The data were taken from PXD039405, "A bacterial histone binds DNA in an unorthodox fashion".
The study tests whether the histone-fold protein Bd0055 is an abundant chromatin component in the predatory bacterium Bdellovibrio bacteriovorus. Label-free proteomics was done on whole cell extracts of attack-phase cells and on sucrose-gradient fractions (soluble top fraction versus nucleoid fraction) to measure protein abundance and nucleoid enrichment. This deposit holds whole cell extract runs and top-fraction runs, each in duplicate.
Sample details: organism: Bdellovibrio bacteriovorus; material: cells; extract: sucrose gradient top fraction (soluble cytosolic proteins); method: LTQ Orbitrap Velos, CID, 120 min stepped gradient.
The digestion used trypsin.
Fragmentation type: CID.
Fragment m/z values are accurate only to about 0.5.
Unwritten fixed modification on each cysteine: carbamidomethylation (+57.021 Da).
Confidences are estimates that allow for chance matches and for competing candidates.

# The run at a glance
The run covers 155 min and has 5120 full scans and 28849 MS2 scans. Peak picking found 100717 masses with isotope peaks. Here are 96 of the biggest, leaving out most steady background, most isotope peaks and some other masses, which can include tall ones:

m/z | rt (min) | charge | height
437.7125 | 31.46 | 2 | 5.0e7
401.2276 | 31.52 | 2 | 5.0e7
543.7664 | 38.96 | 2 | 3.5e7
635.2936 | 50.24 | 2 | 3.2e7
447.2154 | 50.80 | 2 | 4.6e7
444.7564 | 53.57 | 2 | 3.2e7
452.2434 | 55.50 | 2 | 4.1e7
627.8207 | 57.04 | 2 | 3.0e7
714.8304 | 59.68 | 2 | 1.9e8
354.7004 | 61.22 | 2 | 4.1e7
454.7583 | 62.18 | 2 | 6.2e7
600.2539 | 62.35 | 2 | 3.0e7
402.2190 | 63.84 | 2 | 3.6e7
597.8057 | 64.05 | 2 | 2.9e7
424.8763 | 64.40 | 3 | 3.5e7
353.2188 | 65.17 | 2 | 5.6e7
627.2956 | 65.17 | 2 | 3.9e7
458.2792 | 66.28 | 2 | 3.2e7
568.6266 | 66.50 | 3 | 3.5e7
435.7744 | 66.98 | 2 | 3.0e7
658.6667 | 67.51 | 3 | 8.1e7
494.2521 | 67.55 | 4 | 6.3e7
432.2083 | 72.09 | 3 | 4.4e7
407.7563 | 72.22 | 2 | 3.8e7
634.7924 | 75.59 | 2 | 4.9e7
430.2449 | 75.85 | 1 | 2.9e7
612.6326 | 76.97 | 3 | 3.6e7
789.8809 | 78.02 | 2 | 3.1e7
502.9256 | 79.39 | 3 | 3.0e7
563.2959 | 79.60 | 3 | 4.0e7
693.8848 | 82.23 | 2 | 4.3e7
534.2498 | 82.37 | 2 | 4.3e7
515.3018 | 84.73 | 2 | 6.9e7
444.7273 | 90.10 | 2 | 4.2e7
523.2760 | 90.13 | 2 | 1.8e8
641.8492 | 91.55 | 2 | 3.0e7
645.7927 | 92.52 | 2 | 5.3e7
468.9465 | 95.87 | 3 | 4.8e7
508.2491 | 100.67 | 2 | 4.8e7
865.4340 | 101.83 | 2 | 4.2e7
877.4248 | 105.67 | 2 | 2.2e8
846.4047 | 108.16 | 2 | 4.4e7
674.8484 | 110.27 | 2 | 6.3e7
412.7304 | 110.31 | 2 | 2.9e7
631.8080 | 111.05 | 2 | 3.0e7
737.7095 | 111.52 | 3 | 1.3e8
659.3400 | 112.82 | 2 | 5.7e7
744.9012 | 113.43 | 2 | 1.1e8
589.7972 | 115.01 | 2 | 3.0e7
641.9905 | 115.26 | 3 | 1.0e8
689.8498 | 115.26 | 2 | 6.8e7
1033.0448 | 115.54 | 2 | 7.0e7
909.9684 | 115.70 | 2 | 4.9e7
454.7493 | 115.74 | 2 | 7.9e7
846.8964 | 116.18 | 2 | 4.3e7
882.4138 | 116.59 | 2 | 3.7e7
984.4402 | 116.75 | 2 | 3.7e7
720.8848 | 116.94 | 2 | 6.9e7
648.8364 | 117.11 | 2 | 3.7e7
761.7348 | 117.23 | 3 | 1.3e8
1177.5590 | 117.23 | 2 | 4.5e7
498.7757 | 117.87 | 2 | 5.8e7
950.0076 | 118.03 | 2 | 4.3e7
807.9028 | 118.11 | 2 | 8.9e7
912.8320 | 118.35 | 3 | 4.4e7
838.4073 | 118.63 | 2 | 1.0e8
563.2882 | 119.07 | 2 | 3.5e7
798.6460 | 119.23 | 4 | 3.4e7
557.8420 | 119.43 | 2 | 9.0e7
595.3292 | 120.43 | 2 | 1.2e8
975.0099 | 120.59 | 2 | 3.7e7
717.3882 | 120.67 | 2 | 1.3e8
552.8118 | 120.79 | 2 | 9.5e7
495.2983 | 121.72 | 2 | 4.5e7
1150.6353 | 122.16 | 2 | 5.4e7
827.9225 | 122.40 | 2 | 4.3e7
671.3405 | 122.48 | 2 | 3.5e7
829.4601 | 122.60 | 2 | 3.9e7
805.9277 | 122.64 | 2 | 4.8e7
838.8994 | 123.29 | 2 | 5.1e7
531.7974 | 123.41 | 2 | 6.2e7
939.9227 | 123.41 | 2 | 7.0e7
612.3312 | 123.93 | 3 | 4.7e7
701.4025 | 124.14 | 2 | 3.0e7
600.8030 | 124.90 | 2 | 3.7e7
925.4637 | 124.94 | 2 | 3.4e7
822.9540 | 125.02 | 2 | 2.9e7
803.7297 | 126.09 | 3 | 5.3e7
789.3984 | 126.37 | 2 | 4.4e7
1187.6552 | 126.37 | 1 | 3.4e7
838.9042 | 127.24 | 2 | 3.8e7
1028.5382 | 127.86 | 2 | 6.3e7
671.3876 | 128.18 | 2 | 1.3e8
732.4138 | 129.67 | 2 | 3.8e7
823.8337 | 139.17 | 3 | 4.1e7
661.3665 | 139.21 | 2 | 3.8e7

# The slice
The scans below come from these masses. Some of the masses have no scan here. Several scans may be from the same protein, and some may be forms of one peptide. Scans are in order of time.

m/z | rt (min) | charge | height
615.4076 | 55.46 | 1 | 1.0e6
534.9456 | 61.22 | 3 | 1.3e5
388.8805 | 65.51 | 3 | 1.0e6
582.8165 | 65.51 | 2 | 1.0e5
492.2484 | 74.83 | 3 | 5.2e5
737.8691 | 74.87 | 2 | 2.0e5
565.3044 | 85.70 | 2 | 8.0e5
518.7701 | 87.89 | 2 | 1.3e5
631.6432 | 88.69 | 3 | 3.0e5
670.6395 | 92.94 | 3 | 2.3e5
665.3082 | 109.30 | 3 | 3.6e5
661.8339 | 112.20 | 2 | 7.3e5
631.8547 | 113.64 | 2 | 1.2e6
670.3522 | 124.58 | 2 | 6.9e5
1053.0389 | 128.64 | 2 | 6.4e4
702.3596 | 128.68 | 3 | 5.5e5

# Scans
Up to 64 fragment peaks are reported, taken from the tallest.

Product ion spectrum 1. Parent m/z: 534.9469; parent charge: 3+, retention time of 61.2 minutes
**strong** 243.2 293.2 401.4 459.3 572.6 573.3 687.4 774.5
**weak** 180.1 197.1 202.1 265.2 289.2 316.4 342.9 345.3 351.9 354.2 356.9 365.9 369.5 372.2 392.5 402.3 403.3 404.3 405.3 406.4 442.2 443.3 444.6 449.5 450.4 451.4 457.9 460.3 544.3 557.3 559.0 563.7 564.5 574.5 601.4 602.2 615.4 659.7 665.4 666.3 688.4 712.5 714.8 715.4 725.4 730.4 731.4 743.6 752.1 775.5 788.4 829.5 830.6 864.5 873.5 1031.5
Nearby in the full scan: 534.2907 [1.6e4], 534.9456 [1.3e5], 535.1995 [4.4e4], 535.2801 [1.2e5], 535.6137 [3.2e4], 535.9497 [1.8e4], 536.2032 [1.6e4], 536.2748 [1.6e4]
Putative IDs:
- KYHDSVVSDLGQVR [0.99]
Source protein: Lipid-A-disaccharide synthase (lpxB, Q6MMX5)
Labelled peaks: 402.3 y3, 459.3 y4, 687.4 y6, 774.5 y7, 873.5 y8, 544.3 b4, 730.4 b6, 365.9 b6²⁺, 829.5 b7, 1031.5 b9, 601.4 b11²⁺, 665.4 b12²⁺, 712.5 b6-H2O, 356.9 b6-H2O²⁺, 406.4 b7-H2O²⁺, 401.4 a3 or b11³⁺, 572.6 b10²⁺ or y5, 460.3 y4 13C, 688.4 y6 13C, 731.4 b6 13C, 775.5 y7 13C, 830.6 b7 13C

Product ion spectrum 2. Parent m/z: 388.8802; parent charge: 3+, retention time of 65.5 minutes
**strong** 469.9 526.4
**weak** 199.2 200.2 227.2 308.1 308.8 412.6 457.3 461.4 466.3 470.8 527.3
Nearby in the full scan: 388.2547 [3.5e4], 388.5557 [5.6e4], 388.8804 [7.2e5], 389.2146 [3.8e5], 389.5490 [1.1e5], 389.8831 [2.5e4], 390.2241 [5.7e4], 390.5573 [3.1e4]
Putative IDs:
- LIDDLEYRK [0.99]
Source protein: Lipid-A-disaccharide synthase (lpxB, Q6MMX5)
Labelled peaks: 466.3 y3, 412.6 y6²⁺, 469.9 y7²⁺, 526.4 y8²⁺, 227.2 b2, 457.3 b4

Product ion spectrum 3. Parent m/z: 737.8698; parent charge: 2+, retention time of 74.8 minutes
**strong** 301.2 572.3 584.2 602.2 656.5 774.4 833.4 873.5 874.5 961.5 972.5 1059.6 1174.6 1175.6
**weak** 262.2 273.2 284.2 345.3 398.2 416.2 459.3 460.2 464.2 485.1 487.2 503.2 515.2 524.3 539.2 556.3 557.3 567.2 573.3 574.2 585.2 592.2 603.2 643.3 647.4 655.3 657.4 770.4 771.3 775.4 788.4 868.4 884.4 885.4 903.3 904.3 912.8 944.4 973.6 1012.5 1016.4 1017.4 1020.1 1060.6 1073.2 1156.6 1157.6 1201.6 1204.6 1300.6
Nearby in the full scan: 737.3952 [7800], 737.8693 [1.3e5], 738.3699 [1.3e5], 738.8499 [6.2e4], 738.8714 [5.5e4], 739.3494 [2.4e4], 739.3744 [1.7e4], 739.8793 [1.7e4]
Against scan 1, the neutral mass is about 128.09 Da lighter. Recurring here: that scan's y4, y7 and y8. Moved by the same mass: that scan's b4 to 416.2 (b3 here), b6 to 602.2 (b5 here), b9 to 903.3 (b8 here).
Putative IDs:
- YHDSVVSDLGQVR [0.99]
Source protein: Lipid-A-disaccharide synthase (lpxB, Q6MMX5)
Labelled peaks: 459.3 y4, 572.3 y5, 774.4 y7, 873.5 y8, 972.5 y9, 1059.6 y10, 1174.6 y11, 656.5 y12²⁺, 301.2 b2, 416.2 b3, 503.2 b4, 602.2 b5, 788.4 b7, 903.3 b8, 1016.4 b9, 1201.6 b11, 1300.6 b12, 1156.6 y11-H2O, 398.2 b3-H2O, 485.1 b4-H2O, 584.2 b5-H2O, 770.4 b7-H2O, 771.3 b7-NH3, 592.2 b11-H2O²⁺, 273.2 a2, 574.2 a5, 573.3 y5 13C, 603.2 b5 13C, 775.4 y7 13C, 874.5 y8 13C, 904.3 b8 13C, 973.6 y9 13C, 1017.4 b9 13C, 1060.6 y10 13C, 1175.6 y11 13C

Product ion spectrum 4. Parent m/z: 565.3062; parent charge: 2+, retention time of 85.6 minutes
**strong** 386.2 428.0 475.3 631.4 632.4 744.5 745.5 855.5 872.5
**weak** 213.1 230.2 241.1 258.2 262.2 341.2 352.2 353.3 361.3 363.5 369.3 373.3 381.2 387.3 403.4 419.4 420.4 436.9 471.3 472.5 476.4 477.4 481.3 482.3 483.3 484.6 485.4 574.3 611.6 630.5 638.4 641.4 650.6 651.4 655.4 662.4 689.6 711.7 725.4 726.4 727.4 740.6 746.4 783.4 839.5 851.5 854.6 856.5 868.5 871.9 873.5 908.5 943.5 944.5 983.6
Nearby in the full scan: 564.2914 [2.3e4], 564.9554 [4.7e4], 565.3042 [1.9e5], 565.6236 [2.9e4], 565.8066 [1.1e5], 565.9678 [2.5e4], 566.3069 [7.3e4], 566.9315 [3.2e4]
Putative IDs:
- WAQLGVNVDK [0.99]
Source protein: DNA topoisomerase 1 (topA, Q6MP96)
Labelled peaks: 262.2 y2, 361.3 y3, 475.3 y4, 574.3 y5, 631.4 y6, 744.5 y7, 872.5 y8, 436.9 y8²⁺, 943.5 y9, 258.2 b2, 386.2 b3, 655.4 b6, 868.5 b8, 983.6 b9, 854.6 y8-H2O, 855.5 y8-NH3, 428.0 y8-H2O²⁺, 369.3 b3-NH3, 481.3 b4-H2O, 482.3 b4-NH3, 638.4 b6-NH3, 851.5 b8-NH3, 230.2 a2, 471.3 a4, 387.3 b3 13C, 476.4 y4 13C, 483.3 b4-NH3 13C, 632.4 y6 13C, 745.5 y7 13C, 856.5 y8-NH3 13C, 873.5 y8 13C, 944.5 y9 13C

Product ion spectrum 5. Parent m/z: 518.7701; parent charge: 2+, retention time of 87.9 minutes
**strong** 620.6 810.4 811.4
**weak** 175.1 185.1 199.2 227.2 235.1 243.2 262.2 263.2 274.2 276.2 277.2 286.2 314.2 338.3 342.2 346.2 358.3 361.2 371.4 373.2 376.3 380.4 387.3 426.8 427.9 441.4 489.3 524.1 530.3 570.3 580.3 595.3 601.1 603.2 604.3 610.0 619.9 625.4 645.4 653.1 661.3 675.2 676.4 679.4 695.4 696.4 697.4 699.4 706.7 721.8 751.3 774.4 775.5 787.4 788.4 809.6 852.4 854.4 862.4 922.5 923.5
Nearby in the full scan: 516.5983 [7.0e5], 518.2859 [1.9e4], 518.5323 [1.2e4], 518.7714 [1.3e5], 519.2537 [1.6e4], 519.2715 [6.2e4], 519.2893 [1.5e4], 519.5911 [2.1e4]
Putative IDs:
- LIDDLEYR [0.99]
Source protein: Lipid-A-disaccharide synthase (lpxB, Q6MMX5)
Labelled peaks: 175.1 y1, 338.3 y2, 580.3 y4, 695.4 y5, 810.4 y6, 227.2 b2, 342.2 b3, 570.3 b5, 699.4 b6, 862.4 b7, 199.2 a2, 314.2 a3, 811.4 y6 13C

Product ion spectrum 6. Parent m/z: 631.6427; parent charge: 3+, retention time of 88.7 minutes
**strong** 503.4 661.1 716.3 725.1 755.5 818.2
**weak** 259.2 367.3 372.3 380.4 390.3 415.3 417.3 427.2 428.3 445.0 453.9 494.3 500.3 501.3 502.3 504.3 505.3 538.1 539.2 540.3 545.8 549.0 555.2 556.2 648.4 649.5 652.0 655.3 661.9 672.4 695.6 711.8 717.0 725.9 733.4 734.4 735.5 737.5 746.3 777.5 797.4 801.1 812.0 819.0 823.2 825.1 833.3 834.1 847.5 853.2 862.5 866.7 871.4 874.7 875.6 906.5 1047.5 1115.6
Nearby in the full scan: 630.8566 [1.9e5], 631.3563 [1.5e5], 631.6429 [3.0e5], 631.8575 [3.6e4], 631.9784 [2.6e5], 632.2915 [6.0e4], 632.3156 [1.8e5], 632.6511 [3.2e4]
Putative IDs:
- SGNWQVTDVEEKPTFR [0.99]
Source protein: DNA topoisomerase 1 (topA, Q6MP96)
Labelled peaks: 648.4 y5, 906.5 y7, 503.4 y8²⁺, 661.1 y11²⁺, 725.1 y12²⁺, 818.2 y13²⁺, 545.8 y13³⁺, 259.2 b3, 672.4 b6, 502.3 y4-H2O, 427.2 b4-H2O, 555.2 b5-H2O, 556.2 b5-NH3, 655.3 b6-NH3, 755.5 b7-H2O, 445.0 b8²⁺ or b4, 716.3 y12-H2O²⁺ or y12-NH3²⁺, 649.5 y5 13C

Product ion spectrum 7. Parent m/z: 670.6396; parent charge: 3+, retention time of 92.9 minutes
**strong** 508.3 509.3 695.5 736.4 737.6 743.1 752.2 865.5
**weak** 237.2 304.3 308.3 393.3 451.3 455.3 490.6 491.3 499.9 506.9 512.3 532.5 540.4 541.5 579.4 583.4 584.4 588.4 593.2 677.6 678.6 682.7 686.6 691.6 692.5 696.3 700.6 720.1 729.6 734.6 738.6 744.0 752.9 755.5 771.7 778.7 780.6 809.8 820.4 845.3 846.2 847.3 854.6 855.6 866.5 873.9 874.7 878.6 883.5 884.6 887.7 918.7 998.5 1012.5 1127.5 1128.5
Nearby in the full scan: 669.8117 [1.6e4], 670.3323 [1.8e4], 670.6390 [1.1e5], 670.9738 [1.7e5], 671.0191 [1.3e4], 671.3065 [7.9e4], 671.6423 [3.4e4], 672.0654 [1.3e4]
Putative IDs:
- VHAFGVGSQDM[Oxidation]EDIGFER [0.99]
Source protein: Lipid-A-disaccharide synthase (lpxB, Q6MMX5)
Labelled peaks: 304.3 y2, 451.3 y3, 508.3 y4, 736.4 y6, 865.5 y7, 1012.5 y8, 506.9 y8²⁺, 1127.5 y9, 700.6 y12²⁺, 778.7 y14²⁺, 887.7 y16²⁺, 237.2 b2, 308.3 b3, 455.3 b4, 512.3 b5, 755.5 b8, 883.5 b9, 998.5 b10, 499.9 b10²⁺, 695.5 b13²⁺, 752.2 b14²⁺, 780.6 b15²⁺, 918.7 b17²⁺, 691.6 y12-H2O²⁺, 878.6 y16-H2O²⁺, 686.6 b13-H2O²⁺, 743.1 b14-H2O²⁺, 583.4 a6, 509.3 y4 13C, 866.5 y7 13C, 884.6 b9 13C, 1128.5 y9 13C

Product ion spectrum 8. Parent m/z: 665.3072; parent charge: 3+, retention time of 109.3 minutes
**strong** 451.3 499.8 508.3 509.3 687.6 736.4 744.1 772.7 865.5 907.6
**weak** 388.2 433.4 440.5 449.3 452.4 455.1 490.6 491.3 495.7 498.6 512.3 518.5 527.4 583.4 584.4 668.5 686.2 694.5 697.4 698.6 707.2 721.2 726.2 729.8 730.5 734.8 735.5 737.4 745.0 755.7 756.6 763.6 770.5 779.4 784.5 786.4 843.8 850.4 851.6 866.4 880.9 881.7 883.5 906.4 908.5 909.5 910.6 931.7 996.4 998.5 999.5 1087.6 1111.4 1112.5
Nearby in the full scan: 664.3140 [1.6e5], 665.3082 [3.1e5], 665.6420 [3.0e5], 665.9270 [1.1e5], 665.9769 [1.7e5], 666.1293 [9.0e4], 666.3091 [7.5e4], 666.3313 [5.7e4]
Against scan 7, the neutral mass is about 16.00 Da lighter. The peaks in common include scan 7's b5, b9, b10, b10²⁺, y3, y4, y6 and y7. Moved by the same mass, divided by the ion's charge: scan 7's b13²⁺ to 687.6, b14²⁺ to 744.1, b15²⁺ to 772.7, b17²⁺ to 910.6, y8 to 996.4.
Putative IDs:
- VHAFGVGSQDMEDIGFER [0.99]
Source protein: Lipid-A-disaccharide synthase (lpxB, Q6MMX5)
Labelled peaks: 451.3 y3, 508.3 y4, 736.4 y6, 865.5 y7, 996.4 y8, 1111.4 y9, 770.5 y14²⁺, 512.3 b5, 668.5 b7, 883.5 b9, 998.5 b10, 499.8 b10²⁺, 687.6 b13²⁺, 744.1 b14²⁺, 772.7 b15²⁺, 910.6 b17²⁺, 763.6 b15-H2O²⁺, 583.4 a6, 452.4 y3 13C, 509.3 y4 13C, 866.4 y7 13C, 999.5 b10 13C, 1112.5 y9 13C

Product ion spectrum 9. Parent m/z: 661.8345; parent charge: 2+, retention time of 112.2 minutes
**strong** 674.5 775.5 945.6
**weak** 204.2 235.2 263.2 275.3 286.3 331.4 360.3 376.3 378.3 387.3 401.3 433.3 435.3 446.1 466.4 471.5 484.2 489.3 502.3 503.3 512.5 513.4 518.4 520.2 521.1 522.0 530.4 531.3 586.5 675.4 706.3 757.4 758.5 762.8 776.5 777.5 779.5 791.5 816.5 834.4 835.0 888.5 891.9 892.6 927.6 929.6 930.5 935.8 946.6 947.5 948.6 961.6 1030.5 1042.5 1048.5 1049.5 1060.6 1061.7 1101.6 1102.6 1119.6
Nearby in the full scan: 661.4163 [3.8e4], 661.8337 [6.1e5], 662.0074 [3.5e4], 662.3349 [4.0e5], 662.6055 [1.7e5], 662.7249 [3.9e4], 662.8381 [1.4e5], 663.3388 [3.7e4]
Putative IDs:
- DFDGLTGQLTAGK [0.99]
Source protein: DNA topoisomerase 1 (topA, Q6MP96)
Labelled peaks: 204.2 y2, 275.3 y3, 376.3 y4, 489.3 y5, 674.5 y7, 775.5 y8, 888.5 y9, 945.6 y10, 1060.6 y11, 263.2 b2, 378.3 b3, 435.3 b4, 706.3 b7, 834.4 b8, 947.5 b9, 1048.5 b10, 1119.6 b11, 927.6 y10-H2O, 1042.5 y11-H2O, 522.0 y11-H2O²⁺, 360.3 b3-H2O, 816.5 b8-H2O, 929.6 b9-H2O, 1030.5 b10-H2O, 1101.6 b11-H2O, 235.2 a2, 520.2 a5, 675.4 y7 13C, 776.5 y8 13C, 946.6 y10 13C, 948.6 b9 13C, 1049.5 b10 13C, 1061.7 y11 13C

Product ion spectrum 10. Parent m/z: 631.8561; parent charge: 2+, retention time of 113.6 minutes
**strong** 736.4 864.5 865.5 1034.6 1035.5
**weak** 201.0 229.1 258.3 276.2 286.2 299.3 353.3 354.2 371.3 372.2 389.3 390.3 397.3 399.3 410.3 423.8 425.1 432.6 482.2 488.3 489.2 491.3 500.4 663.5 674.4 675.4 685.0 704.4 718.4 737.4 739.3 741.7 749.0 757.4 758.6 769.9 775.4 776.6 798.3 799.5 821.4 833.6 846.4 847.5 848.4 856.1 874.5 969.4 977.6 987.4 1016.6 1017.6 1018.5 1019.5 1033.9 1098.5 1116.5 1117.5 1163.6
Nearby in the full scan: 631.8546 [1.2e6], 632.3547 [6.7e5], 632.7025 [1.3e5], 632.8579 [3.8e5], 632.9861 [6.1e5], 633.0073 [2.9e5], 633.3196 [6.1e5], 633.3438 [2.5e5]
Putative IDs:
- VEGLQFTVLEK [0.99]
Source protein: N-acetyltransferase domain-containing protein (Bd3585, Q6MHG1)
Labelled peaks: 276.2 y2, 389.3 y3, 488.3 y4, 736.4 y6, 864.5 y7, 977.6 y8, 1034.6 y9, 1163.6 y10, 229.1 b2, 286.2 b3, 399.3 b4, 674.4 b6, 775.4 b7, 874.5 b8, 1116.5 b10, 718.4 y6-H2O, 847.5 y7-NH3, 1016.6 y9-H2O, 1017.6 y9-NH3, 757.4 b7-H2O, 1098.5 b10-H2O, 201.0 a2, 371.3 a4 or y3-H2O, 390.3 y3 13C, 489.2 y4 13C, 675.4 b6 13C, 737.4 y6 13C, 848.4 y7-NH3 13C, 865.5 y7 13C, 1035.5 y9 13C, 1117.5 b10 13C

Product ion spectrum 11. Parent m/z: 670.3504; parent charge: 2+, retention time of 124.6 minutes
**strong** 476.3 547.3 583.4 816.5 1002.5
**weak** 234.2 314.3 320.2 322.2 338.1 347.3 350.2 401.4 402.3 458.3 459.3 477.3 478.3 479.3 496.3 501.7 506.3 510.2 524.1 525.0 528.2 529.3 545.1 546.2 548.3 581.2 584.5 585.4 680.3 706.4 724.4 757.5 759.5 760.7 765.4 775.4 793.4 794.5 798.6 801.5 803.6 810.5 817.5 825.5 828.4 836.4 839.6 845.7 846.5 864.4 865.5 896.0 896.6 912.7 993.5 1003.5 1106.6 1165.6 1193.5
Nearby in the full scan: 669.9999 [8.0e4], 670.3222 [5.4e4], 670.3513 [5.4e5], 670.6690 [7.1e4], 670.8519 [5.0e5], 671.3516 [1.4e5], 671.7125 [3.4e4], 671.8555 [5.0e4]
Putative IDs:
- SSYWGVLAELSK [0.99]
Source protein: DNA topoisomerase 1 (topA, Q6MP96)
Labelled peaks: 234.2 y2, 347.3 y3, 476.3 y4, 547.3 y5, 759.5 y7, 816.5 y8, 1002.5 y9, 583.4 y10²⁺, 338.1 b3, 524.1 b4, 581.2 b5, 680.3 b6, 793.4 b7, 864.4 b8, 993.5 b9, 1106.6 b10, 458.3 y4-H2O, 320.2 b3-H2O, 506.3 b4-H2O, 775.4 b7-H2O, 846.5 b8-H2O, 496.3 a4, 765.4 a7, 836.4 a8, 477.3 y4 13C, 525.0 b4 13C, 548.3 y5 13C, 760.7 y7 13C, 794.5 b7 13C, 817.5 y8 13C, 865.5 b8 13C, 1003.5 y9 13C

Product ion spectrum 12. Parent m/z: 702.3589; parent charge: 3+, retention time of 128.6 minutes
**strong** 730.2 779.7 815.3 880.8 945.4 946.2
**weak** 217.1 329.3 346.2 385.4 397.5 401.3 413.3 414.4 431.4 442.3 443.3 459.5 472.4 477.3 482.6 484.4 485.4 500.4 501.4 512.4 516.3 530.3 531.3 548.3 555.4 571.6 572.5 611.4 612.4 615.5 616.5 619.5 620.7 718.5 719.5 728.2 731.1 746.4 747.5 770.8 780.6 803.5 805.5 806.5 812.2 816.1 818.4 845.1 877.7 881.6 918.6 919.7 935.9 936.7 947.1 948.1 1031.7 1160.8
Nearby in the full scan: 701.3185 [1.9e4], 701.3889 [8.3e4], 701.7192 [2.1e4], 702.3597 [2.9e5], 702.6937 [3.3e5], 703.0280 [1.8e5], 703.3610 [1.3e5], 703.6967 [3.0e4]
Putative IDs:
- SEEMAVVGAAEIISAYSHLK [0.99]
Source protein: Lipid-A-disaccharide synthase (lpxB, Q6MMX5)
Labelled peaks: 484.4 y4, 718.5 y6, 805.5 y7, 918.6 y8, 1031.7 y9, 616.5 y11²⁺, 779.7 y15²⁺, 815.3 y16²⁺, 880.8 y17²⁺, 217.1 b2, 346.2 b3, 477.3 b4, 548.3 b5, 746.4 b7, 803.5 b8, 530.3 b5-H2O, 730.2 y14²⁺ or b15²⁺, 945.4 y18²⁺ or b10, 485.4 y4 13C, 531.3 b5-H2O 13C, 719.5 y6 13C, 747.5 b7 13C, 806.5 y7 13C, 919.7 y8 13C

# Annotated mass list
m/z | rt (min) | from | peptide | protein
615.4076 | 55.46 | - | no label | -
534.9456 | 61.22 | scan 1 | KYHDSVVSDLGQVR | lpxB
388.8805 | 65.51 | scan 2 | LIDDLEYRK | lpxB
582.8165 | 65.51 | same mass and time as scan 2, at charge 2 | LIDDLEYRK | lpxB
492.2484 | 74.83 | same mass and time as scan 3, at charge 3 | YHDSVVSDLGQVR | lpxB
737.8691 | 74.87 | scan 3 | YHDSVVSDLGQVR | lpxB
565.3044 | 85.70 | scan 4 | WAQLGVNVDK | topA
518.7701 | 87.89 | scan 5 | LIDDLEYR | lpxB
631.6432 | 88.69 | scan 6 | SGNWQVTDVEEKPTFR | topA
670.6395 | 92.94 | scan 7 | VHAFGVGSQDM[Oxidation]EDIGFER | lpxB
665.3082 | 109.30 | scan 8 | VHAFGVGSQDMEDIGFER | lpxB
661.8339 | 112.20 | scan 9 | DFDGLTGQLTAGK | topA
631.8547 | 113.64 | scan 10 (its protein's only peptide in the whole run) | VEGLQFTVLEK | N-acetyltransferase domain-containing protein (Q6MHG1) (rests on one peptide)
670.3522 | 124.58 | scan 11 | SSYWGVLAELSK | topA
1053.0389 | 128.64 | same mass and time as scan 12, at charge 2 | SEEMAVVGAAEIISAYSHLK | lpxB
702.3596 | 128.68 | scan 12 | SEEMAVVGAAEIISAYSHLK | lpxB

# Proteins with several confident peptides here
- Scans 1, 2, 3, 5, 7, 8 and 12: 6 peptides of Lipid-A-disaccharide synthase (lpxB, Q6MMX5). These scans cover residues 31-48, 52-71, 171-179 and 348-361 of its 382 residues.
- Scans 4, 6, 9 and 11: 4 peptides of DNA topoisomerase 1 (topA, Q6MP96). These scans cover residues 61-70, 209-220, 242-254 and 273-288 of its 909 residues.